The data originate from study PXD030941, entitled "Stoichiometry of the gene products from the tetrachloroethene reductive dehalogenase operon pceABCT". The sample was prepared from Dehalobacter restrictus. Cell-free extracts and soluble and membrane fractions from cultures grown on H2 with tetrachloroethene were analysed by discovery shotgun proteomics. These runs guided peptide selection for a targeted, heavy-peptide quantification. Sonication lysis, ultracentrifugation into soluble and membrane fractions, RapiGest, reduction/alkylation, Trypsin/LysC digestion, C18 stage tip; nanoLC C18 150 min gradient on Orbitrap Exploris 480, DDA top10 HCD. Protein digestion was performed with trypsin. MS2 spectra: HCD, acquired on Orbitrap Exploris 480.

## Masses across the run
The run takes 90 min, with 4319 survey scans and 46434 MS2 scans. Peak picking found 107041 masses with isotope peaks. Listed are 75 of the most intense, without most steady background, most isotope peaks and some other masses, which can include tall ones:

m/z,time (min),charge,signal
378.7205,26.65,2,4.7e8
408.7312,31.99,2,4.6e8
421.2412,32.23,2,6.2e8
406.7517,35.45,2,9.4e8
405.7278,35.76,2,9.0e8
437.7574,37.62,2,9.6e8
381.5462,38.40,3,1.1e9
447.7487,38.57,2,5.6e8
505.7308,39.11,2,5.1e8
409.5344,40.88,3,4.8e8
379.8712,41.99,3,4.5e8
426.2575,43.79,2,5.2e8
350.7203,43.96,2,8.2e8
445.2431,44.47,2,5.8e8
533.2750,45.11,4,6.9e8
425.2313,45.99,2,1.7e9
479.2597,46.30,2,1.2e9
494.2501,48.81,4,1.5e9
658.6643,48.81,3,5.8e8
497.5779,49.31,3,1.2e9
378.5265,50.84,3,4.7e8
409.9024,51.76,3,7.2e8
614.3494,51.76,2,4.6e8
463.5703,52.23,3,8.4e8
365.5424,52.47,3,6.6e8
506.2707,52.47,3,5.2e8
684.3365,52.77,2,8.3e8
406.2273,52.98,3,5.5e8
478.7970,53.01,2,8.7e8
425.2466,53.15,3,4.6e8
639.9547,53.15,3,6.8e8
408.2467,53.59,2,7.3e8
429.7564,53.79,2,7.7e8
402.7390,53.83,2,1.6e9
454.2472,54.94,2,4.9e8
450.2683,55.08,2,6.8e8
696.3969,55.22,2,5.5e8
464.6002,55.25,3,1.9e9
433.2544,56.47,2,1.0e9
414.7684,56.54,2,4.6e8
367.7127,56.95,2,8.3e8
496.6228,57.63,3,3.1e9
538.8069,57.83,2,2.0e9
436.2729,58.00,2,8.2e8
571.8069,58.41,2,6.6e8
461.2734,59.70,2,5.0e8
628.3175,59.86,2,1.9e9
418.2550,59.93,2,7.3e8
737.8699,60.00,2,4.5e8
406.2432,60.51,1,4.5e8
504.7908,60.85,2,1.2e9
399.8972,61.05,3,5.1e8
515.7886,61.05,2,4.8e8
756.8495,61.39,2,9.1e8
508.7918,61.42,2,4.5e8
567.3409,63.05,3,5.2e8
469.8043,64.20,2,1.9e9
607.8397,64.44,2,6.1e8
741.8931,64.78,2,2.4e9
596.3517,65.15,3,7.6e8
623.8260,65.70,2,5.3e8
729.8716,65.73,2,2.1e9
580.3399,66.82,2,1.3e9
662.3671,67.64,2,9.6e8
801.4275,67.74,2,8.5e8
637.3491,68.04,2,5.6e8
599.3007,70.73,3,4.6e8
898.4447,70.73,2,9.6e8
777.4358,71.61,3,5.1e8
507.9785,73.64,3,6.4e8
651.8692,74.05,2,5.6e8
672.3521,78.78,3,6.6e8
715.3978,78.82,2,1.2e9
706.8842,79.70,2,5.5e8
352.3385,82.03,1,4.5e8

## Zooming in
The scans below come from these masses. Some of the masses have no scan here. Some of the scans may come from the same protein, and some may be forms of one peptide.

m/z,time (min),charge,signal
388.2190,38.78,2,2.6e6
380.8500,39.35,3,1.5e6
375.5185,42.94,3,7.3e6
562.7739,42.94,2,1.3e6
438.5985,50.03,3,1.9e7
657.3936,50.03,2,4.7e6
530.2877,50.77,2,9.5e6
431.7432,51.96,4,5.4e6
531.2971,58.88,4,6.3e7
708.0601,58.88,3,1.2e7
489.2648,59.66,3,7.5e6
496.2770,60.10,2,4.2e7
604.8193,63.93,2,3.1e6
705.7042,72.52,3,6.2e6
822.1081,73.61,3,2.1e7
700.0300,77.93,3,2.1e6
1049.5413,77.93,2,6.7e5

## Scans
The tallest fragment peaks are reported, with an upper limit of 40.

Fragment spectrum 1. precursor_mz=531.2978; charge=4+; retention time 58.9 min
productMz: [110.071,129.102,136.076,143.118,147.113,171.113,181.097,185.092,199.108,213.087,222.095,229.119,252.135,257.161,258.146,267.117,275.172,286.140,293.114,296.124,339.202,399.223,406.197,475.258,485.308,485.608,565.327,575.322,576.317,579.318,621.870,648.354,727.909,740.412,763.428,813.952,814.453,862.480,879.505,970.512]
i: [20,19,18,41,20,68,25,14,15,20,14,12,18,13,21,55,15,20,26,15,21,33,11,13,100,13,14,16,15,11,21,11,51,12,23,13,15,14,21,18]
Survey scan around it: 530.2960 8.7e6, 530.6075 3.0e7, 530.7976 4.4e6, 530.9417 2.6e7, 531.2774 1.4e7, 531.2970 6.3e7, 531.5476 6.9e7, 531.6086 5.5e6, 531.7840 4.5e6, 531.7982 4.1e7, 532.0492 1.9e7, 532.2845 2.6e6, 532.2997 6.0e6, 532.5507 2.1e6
Proposed peptide: LGLDPTAPDIHLGHTVPLQK (confidence 0.99)
Protein: Tyrosine--tRNA ligase (tyrS, A0A857DPG7)
Assigned peaks: 485.31 is y(4) | 171.11 is b(2) | 727.91 is y(13) 2+ | 143.12 is a(2) | 399.22 is b(4) | 181.10 is int PT-H2O | 763.43 is y(14) 2+ | 879.51 is y(8) | 621.87 is y(11) 2+ | 339.20 is int PLQ | 258.15 is y(2)-NH3 | 286.14 is int GLD | 110.07 is Imm-H | 147.11 is y(1) | 213.09 is int DP | 129.10 is y(1)-H2O | 575.32 is y(16) 3+ | 576.32 is int PDIHL | 814.45 is y(15) 2+ iso1 | 199.11 is int PT | 275.17 is y(2) | 862.48 is y(16) 2+ | 185.09 is int DP-CO | 565.33 is y(10) 2+ | 485.61 is y(13) 3+ | 257.16 is y(2)-H2O | 813.95 is y(15) 2+ | 229.12 is int LD | 579.32 is b(6)-H2O

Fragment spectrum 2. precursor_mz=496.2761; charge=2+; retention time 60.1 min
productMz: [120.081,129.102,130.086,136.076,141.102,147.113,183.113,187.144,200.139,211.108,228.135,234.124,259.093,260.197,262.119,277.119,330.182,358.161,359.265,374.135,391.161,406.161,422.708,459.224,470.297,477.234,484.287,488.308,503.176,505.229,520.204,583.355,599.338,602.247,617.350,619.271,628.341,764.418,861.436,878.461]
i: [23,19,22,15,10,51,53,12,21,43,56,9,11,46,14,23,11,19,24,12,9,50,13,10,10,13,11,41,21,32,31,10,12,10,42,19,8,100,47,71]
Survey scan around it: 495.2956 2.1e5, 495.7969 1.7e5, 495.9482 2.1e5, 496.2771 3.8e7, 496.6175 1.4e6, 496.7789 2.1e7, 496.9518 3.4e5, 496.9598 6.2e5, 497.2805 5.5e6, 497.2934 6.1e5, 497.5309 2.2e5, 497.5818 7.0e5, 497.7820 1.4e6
Proposed peptide: LNFEEVIK (confidence 0.99)
Protein: Tyrosine--tRNA ligase (tyrS, A0A857DPG7)
Assigned peaks: 764.42 is y(6) | 878.46 is y(7) | 228.14 is b(2) | 147.11 is y(1) | 406.16 is int FEE | 861.44 is y(7)-NH3 | 260.20 is y(2) | 211.11 is b(2)-NH3 | 617.35 is y(5) | 488.31 is y(4) | 505.23 is int FEEV | 520.20 is int NFEE | 359.27 is y(3) | 120.08 is Imm-F | 277.12 is int FE | 130.09 is y(1)-NH3 | 200.14 is a(2) | 129.10 is y(1)-H2O | 358.16 is int EEV | 262.12 is int NF | 599.34 is y(5)-H2O | 259.09 is int EE | 470.30 is y(4)-H2O | 234.12 is int NF-CO | 391.16 is int NFE

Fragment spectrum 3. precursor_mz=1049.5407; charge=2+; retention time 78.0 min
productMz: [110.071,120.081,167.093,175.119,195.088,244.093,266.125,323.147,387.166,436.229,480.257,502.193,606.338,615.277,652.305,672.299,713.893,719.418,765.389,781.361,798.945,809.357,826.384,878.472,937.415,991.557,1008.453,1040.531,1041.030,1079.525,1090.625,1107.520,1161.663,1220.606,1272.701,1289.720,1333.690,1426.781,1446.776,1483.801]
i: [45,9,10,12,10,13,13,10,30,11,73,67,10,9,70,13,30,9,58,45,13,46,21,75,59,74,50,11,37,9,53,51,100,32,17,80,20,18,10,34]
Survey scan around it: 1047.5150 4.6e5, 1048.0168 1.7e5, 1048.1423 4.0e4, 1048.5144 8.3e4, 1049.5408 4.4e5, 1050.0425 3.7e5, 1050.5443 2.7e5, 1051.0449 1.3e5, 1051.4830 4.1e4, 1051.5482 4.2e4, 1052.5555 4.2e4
Proposed peptide: [-17.0265]-QFQDLGHQAVIIIGDFTGR (confidence 0.99)
Protein: Tyrosine--tRNA ligase (tyrS, A0A857DPG7)
Assigned peaks: 1161.66 is y(11) | 1289.72 is y(12) | 878.47 is y(8) | 991.56 is y(9) | 480.26 is y(4) | 652.31 is y(6) | 502.19 is b(4) | 937.42 is b(8) | 765.39 is y(7) | 1090.63 is y(10) | 1107.52 is b(10) | 1008.45 is b(9) | 809.36 is b(7) | 110.07 is Imm-H | 781.36 is a(7) | 1041.03 is prec-NH3 2+ | 1483.80 is y(14) | 1220.61 is b(11) | 713.89 is y(13) 2+ | 387.17 is b(3) | 1333.69 is b(12) | 1426.78 is y(13) | 1272.70 is y(12)-NH3 | 672.30 is b(6) | 266.13 is int HQ | 244.09 is int QD | 798.95 is y(15) 2+ | 175.12 is y(1) | 1040.53 is prec-H2O 2+ | 436.23 is int LGHQ | 1446.78 is b(13) | 167.09 is int GH-CO | 323.15 is int GHQ | 195.09 is int GH | 120.08 is Imm-F | 615.28 is b(5) | 1079.53 is a(10)

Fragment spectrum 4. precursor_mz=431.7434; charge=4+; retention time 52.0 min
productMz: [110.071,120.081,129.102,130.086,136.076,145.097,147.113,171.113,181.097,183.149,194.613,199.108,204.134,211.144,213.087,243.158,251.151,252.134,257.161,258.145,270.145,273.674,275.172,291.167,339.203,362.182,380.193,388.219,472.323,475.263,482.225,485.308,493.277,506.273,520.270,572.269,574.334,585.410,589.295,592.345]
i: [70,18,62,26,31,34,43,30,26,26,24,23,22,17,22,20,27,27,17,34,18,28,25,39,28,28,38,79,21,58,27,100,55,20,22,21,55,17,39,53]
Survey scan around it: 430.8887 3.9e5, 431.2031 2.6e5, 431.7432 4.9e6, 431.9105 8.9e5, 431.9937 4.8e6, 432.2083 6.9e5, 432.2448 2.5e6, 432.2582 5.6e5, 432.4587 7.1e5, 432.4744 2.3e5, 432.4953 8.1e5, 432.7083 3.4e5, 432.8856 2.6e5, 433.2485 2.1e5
Relative to scan 1, the neutral mass is about 398.22 Da lighter. Recurring here: that scan's y(1), y(2) and y(4).
Proposed peptide: PTAPDIHLGHTVPLQK (confidence 0.90)
Protein: Tyrosine--tRNA ligase (tyrS, A0A857DPG7)
Assigned peaks: 485.31 is y(4) | 110.07 is Imm-H | 129.10 is y(1)-H2O | 147.11 is y(1) | 258.15 is y(2)-NH3 | 171.11 is a(2) | 339.20 is int PLQ | 482.23 is b(5) | 252.13 is b(3)-H2O | 181.10 is b(2)-H2O | 130.09 is y(1)-NH3 | 275.17 is y(2) | 199.11 is b(2) | 520.27 is b(10) 2+ | 243.16 is y(4) 2+ | 270.15 is b(3) | 257.16 is y(2)-H2O

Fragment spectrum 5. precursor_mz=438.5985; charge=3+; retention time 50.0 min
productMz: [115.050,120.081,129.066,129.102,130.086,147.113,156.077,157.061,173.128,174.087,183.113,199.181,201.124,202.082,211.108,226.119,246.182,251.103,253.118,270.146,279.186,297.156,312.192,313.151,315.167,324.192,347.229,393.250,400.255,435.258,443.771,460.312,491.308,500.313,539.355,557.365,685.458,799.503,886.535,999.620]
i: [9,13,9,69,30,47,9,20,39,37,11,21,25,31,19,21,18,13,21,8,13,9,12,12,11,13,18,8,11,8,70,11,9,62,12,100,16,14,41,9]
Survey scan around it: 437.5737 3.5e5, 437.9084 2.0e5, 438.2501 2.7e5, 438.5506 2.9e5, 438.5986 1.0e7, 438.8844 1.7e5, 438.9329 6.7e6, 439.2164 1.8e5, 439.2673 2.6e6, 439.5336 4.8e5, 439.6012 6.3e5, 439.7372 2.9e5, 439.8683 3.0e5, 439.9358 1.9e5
Proposed peptide: NSLLSNKPLTVK (confidence 0.99)
Protein: Tyrosine--tRNA ligase (tyrS, A0A857DPG7)
Assigned peaks: 557.37 is y(5) | 443.77 is y(8) 2+ | 129.10 is y(1)-H2O | 500.31 is y(9) 2+ | 147.11 is y(1) | 886.54 is y(8) | 173.13 is int SL-CO | 174.09 is a(2) | 202.08 is b(2) | 130.09 is y(1)-NH3 | 201.12 is int SL | 246.18 is y(2) | 347.23 is y(3) | 685.46 is y(6) | 799.50 is y(7) | 279.19 is y(5) 2+ | 539.36 is y(5)-H2O | 312.19 is int PLT | 400.26 is y(7) 2+ | 460.31 is y(4) | 315.17 is b(3) | 183.11 is int SL-H2O | 297.16 is b(3)-H2O | 999.62 is y(9) | 491.31 is y(9)-H2O 2+ | 435.26 is y(8)-NH3 2+

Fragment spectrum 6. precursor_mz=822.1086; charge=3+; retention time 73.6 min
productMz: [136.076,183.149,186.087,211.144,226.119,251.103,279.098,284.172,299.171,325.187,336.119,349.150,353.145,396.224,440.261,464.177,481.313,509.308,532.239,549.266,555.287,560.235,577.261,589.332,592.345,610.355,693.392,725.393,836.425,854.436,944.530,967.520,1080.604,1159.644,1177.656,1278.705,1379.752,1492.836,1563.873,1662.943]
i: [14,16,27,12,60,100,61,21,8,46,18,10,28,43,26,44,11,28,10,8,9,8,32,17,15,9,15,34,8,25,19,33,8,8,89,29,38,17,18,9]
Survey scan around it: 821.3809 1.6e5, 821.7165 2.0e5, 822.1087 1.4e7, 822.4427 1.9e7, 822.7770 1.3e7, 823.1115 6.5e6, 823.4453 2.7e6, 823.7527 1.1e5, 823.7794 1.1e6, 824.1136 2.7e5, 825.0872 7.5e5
Proposed peptide: DYGQLPQVALTTPILEGLDGVHK (confidence 0.99)
Protein: Tyrosine--tRNA ligase (tyrS, A0A857DPG7)
Assigned peaks: 251.10 is a(2) | 1177.66 is y(11) | 279.10 is b(2) | 226.12 is int PQ | 325.19 is int PQV | 464.18 is b(4) | 396.22 is int GQLP | 1379.75 is y(13) | 725.39 is y(7) | 967.52 is y(9) | 577.26 is b(5) | 1278.71 is y(12) | 509.31 is int PQVAL | 186.09 is int GQ | 440.26 is y(4) | 854.44 is y(8) | 284.17 is y(2) | 944.53 is y(18) 2+ | 336.12 is b(3) | 1563.87 is y(15) | 1492.84 is y(14) | 589.33 is y(11) 2+ | 183.15 is int LP-CO | 136.08 is Imm-Y | 211.14 is int LP | 349.15 is int YGQ | 555.29 is y(5) | 1662.94 is y(16) | 610.36 is int PQVALT | 560.24 is b(5)-NH3 | 1159.64 is y(11)-H2O | 299.17 is int GQL | 549.27 is a(5) | 1080.60 is y(10) | 836.43 is y(8)-H2O

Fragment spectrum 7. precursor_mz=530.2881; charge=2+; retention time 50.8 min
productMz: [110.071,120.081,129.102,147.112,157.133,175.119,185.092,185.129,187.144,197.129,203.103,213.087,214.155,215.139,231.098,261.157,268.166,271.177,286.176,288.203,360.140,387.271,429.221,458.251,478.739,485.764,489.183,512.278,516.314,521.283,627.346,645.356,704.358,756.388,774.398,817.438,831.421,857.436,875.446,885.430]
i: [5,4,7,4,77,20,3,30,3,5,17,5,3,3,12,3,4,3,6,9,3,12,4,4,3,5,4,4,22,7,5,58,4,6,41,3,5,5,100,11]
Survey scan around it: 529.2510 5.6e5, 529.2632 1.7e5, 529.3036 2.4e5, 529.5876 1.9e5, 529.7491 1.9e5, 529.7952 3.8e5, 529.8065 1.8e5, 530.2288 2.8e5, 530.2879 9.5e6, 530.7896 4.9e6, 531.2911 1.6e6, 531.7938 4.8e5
Proposed peptide: ALTEEEVLR (confidence 0.99)
Protein: Tyrosine--tRNA ligase (tyrS, A0A857DPG7)
Assigned peaks: 875.45 is y(7) | 157.13 is a(2) | 645.36 is y(5) | 774.40 is y(6) | 185.13 is b(2) | 516.31 is y(4) | 175.12 is y(1) | 203.10 is int TE-CO | 387.27 is y(3) | 231.10 is int TE | 288.20 is y(2) | 521.28 is prec-H2O 2+ | 756.39 is y(6)-H2O | 286.18 is b(3) | 213.09 is int TE-H2O | 197.13 is int LT-H2O | 857.44 is y(7)-H2O | 485.76 is y(8)-H2O 2+ | 627.35 is y(5)-H2O | 429.22 is y(7)-H2O 2+ | 268.17 is b(3)-H2O | 489.18 is int TEEE | 271.18 is y(2)-NH3 | 360.14 is int TEE | 215.14 is int LT | 187.14 is int LT-CO

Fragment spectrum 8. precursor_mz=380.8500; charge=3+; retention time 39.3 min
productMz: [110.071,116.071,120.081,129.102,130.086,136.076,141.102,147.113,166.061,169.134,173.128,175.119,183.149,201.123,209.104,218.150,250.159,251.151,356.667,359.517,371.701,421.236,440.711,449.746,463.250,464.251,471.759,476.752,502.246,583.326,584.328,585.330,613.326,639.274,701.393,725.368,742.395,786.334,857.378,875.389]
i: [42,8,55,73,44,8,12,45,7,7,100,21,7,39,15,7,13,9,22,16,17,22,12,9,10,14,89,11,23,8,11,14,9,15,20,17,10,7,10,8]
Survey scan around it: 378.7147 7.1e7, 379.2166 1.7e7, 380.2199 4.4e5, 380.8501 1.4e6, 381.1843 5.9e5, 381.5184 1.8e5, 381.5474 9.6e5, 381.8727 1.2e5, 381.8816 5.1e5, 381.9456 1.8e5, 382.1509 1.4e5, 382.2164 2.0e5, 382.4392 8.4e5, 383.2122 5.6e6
Proposed peptide: M[+15.9949]LERDDFAK (confidence 0.90)
Protein: Tyrosine--tRNA ligase (tyrS, A0A857DPG7)
Assigned peaks: 129.10 is y(1)-H2O | 120.08 is Imm-F | 147.11 is y(1) | 130.09 is y(1)-NH3 | 201.12 is y(2)-NH3 | 359.52 is prec-CH4SO 3+ | 440.71 is y(7) 2+ | 218.15 is y(2)

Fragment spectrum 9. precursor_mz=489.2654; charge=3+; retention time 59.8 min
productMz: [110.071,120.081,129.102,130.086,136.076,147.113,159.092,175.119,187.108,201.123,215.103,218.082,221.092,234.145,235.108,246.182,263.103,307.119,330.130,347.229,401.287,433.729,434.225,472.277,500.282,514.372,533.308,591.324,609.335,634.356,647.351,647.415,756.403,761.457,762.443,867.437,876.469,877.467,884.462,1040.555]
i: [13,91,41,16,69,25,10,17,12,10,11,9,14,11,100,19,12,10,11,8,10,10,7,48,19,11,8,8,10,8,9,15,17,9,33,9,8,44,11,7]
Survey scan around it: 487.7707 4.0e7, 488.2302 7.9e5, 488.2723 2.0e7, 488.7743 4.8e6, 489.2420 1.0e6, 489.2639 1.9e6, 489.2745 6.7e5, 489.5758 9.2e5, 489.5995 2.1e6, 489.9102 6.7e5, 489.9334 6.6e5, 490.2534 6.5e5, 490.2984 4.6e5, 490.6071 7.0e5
Proposed peptide: TRIEFNATWLSK (confidence 0.99)
Protein: Tyrosine--tRNA ligase (tyrS, A0A857DPG7)
Assigned peaks: 120.08 is Imm-F | 129.10 is y(1)-H2O | 147.11 is y(1) | 500.28 is b(4) | 130.09 is y(1)-NH3 | 234.15 is y(2) | 159.09 is Imm-W | 647.35 is b(5) | 533.31 is y(4) | 634.36 is y(5) | 347.23 is y(3)

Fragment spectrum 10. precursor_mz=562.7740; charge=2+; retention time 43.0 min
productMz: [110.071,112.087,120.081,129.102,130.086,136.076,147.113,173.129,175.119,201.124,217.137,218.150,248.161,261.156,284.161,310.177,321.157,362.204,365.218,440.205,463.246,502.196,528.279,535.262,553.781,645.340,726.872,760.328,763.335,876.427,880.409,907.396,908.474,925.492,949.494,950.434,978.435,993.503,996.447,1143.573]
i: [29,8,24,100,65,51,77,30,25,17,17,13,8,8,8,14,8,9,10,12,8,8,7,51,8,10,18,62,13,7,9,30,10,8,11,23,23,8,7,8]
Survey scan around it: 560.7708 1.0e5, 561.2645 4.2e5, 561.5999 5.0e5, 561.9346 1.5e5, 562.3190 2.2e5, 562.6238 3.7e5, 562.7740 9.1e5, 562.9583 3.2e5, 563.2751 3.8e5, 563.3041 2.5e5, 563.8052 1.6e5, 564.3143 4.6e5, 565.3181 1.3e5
Proposed peptide: MLERDDFAK (confidence 0.99)
Protein: Tyrosine--tRNA ligase (tyrS, A0A857DPG7)
Assigned peaks: 129.10 is y(1)-H2O | 147.11 is y(1) | 130.09 is y(1)-NH3 | 760.33 is b(6) | 907.40 is b(7) | 120.08 is Imm-F | 950.43 is a(8) | 978.44 is b(8) | 217.14 is a(2) | 201.12 is y(2)-NH3 | 218.15 is y(2) | 365.22 is y(3) | 880.41 is y(7) | 993.50 is y(8) | 112.09 is Imm-R-NH3

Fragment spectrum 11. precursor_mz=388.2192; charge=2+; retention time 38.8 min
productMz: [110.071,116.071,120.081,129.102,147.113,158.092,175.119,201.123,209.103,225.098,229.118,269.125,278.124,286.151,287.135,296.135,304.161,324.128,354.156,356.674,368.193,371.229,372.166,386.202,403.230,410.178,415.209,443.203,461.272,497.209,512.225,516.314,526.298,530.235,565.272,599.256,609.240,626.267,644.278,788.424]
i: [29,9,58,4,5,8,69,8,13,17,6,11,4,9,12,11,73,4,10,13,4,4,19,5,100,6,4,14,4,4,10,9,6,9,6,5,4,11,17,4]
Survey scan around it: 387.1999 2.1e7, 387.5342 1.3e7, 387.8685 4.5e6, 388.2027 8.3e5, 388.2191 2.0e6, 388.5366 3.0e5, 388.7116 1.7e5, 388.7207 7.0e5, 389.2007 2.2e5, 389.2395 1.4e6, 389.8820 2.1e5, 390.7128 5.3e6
Proposed peptide: NSLLSNK (confidence 0.35)
Protein: Tyrosine--tRNA ligase (tyrS, A0A857DPG7), if the peptide is right
Assigned peaks: 147.11 is y(1) | 461.27 is y(4) | 129.10 is y(1)-H2O

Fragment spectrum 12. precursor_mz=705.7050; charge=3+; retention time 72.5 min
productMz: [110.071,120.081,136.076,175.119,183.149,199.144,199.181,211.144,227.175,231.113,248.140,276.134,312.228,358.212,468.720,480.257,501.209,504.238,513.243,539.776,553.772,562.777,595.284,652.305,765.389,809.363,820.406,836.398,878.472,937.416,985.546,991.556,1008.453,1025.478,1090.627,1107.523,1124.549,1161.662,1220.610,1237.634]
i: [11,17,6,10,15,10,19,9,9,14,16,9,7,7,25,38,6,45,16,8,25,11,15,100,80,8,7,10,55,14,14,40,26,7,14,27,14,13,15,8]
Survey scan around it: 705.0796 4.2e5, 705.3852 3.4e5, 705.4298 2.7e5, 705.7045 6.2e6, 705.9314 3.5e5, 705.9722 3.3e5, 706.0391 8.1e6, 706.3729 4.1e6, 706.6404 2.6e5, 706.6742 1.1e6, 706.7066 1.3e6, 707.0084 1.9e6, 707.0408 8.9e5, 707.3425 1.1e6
Relative to scan 3, this peptide measures about 17.03 Da heavier. The peaks in common include that scan's y(1), y(4), y(6), y(7), y(8), y(9), y(10) and y(11). Moved by the same mass: that scan's b(9) to 1025.48, b(10) to 1124.55, b(11) to 1237.63.
Proposed peptide: QFQDLGHQAVIIIGDFTGR (confidence 0.99)
Protein: Tyrosine--tRNA ligase (tyrS, A0A857DPG7)
Assigned peaks: 652.31 is y(6) | 765.39 is y(7) | 878.47 is y(8) | 504.24 is b(9)-H2O 2+ | 991.56 is y(9) | 480.26 is y(4) | 1107.52 is b(10)-NH3 | 1008.45 is b(9)-NH3 | 468.72 is b(8)-H2O 2+ | 553.77 is b(10)-H2O 2+ | 199.18 is int II-CO | 120.08 is Imm-F | 248.14 is a(2) | 513.24 is b(9) 2+ | 595.28 is y(5) | 1220.61 is b(11)-NH3 | 1090.63 is y(10) | 1124.55 is b(10) | 937.42 is b(8)-NH3 | 1161.66 is y(11) | 110.07 is Imm-H | 562.78 is b(10) 2+ | 175.12 is y(1) | 227.18 is int II | 276.13 is b(2) | 809.36 is b(7)-NH3 | 1237.63 is b(11) | 1025.48 is b(9) | 501.21 is b(4)-H2O

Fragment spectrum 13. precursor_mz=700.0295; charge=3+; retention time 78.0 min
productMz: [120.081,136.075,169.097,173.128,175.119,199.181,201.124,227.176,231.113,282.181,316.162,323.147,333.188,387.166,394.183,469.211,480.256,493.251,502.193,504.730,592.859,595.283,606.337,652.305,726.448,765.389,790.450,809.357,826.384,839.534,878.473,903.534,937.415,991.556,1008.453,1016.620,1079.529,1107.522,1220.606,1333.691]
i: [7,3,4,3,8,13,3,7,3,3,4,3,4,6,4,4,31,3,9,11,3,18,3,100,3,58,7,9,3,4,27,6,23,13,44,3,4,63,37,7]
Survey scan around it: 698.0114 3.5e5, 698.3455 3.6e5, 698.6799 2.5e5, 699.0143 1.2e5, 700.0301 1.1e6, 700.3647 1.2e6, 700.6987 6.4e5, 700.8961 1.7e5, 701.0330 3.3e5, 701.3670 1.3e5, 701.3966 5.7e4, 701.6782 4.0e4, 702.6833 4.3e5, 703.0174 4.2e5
The same neutral mass as scan 3, in a different charge state and at about the same time. Shared peaks include scan 3's b(11), b(12), y(1), y(4), y(6), y(7), y(8) and y(9).
Proposed peptide: [-17.0265]-QFQDLGHQAVIIIGDFTGR (confidence 0.99)
Protein: Tyrosine--tRNA ligase (tyrS, A0A857DPG7)
Assigned peaks: 652.31 is y(6) | 1107.52 is b(10) | 765.39 is y(7) | 1008.45 is b(9) | 1220.61 is b(11) | 480.26 is y(4) | 878.47 is y(8) | 937.42 is b(8) | 595.28 is y(5) | 991.56 is y(9) | 199.18 is int II-CO | 504.73 is b(9) 2+ | 502.19 is b(4) | 809.36 is b(7) | 175.12 is y(1) | 120.08 is Imm-F | 1333.69 is b(12) | 227.18 is int II | 387.17 is b(3) | 333.19 is y(3) | 316.16 is y(3)-NH3 | 469.21 is b(8) 2+ | 1079.53 is a(10) | 394.18 is int GHQA | 323.15 is int GHQ | 231.11 is a(2)

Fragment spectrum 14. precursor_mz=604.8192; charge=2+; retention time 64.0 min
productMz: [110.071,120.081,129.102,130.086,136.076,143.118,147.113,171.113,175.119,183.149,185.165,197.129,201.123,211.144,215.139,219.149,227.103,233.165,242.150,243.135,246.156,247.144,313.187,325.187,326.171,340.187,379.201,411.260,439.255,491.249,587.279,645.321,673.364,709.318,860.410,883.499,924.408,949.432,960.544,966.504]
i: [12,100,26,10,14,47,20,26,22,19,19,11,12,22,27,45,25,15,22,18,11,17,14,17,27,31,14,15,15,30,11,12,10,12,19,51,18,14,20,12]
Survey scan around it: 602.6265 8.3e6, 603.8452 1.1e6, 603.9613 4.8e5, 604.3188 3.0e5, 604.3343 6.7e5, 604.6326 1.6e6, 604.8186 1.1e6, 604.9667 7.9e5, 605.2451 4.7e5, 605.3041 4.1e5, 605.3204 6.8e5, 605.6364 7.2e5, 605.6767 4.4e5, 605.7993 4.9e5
Proposed peptide: IEFNATWLSK (confidence 0.60)
Protein: Tyrosine--tRNA ligase (tyrS, A0A857DPG7), if the peptide is right
Assigned peaks: 120.08 is Imm-F | 215.14 is a(2) | 129.10 is y(1)-H2O | 147.11 is y(1) | 243.14 is b(2) | 966.50 is y(8) | 130.09 is y(1)-NH3
Apparently also in the isolation window: AVAAVFDTISQAM[+15.9949]ASGEK (3+), giving 171.11 is b(2) | 242.15 is b(3) | 313.19 is b(4) | 491.25 is y(5) | 709.32 is y(7) | 924.41 is y(9)

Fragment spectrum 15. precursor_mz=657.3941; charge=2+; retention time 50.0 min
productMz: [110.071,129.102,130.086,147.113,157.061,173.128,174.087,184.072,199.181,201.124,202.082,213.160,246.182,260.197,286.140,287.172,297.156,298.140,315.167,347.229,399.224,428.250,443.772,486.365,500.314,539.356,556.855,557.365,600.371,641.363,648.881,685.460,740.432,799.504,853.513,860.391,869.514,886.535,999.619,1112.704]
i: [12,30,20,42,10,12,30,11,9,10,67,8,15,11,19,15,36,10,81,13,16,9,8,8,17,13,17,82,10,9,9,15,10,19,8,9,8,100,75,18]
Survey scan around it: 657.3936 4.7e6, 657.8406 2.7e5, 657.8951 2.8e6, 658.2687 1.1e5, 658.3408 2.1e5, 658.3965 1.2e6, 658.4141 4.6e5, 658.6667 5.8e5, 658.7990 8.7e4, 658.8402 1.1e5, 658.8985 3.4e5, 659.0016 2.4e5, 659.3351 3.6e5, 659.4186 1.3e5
The same neutral mass as scan 5, at another charge and at about the same time. Recurring here: scan 5's y(3), y(5), y(6), y(7), y(8), y(8) 2+, y(9) and y(9) 2+.
Proposed peptide: NSLLSNKPLTVK (confidence 0.99)
Protein: Tyrosine--tRNA ligase (tyrS, A0A857DPG7)
Assigned peaks: 886.54 is y(8) | 557.37 is y(5) | 315.17 is b(3) | 999.62 is y(9) | 202.08 is b(2) | 147.11 is y(1) | 297.16 is b(3)-H2O | 129.10 is y(1)-H2O | 174.09 is a(2) | 130.09 is y(1)-NH3 | 799.50 is y(7) | 1112.70 is y(10) | 500.31 is y(9) 2+ | 556.86 is y(10) 2+ | 246.18 is y(2) | 685.46 is y(6) | 287.17 is a(3) | 347.23 is y(3) | 539.36 is y(5)-H2O | 173.13 is int SL-CO | 184.07 is b(2)-H2O | 600.37 is y(11) 2+ | 201.12 is int SL | 298.14 is b(3)-NH3 | 428.25 is b(4) | 648.88 is prec-NH3 2+ | 443.77 is y(8) 2+ | 869.51 is y(8)-NH3

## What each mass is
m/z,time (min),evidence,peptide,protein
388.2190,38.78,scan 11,NSLLSNK (only a guess),"tyrS, if the peptide is right"
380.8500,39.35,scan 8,M[+15.9949]LERDDFAK,tyrS
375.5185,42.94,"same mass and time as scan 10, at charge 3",MLERDDFAK,tyrS
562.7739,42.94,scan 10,MLERDDFAK,tyrS
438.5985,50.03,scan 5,NSLLSNKPLTVK,tyrS
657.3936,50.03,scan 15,NSLLSNKPLTVK,tyrS
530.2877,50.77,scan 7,ALTEEEVLR,tyrS
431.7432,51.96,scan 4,PTAPDIHLGHTVPLQK,tyrS
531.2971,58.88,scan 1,LGLDPTAPDIHLGHTVPLQK,tyrS
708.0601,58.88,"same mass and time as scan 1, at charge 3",LGLDPTAPDIHLGHTVPLQK,tyrS
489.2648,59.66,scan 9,TRIEFNATWLSK,tyrS
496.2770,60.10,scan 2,LNFEEVIK,tyrS
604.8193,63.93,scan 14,IEFNATWLSK (uncertain),"tyrS, if the peptide is right"
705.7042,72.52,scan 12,QFQDLGHQAVIIIGDFTGR,tyrS
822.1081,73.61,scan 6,DYGQLPQVALTTPILEGLDGVHK,tyrS
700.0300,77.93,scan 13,[-17.0265]-QFQDLGHQAVIIIGDFTGR,tyrS
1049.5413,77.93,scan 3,[-17.0265]-QFQDLGHQAVIIIGDFTGR,tyrS

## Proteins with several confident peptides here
- Scans 1, 2, 3, 4, 5, 6, 7, 8, 9, 10, 12, 13 and 15: 9 peptides of Tyrosine--tRNA ligase (tyrS, A0A857DPG7). These scans cover residues 43-74, 77-95, 108-116, 134-153, 163-171 and 221-243 of its 420 residues. Scans 11 and 14 may belong here too.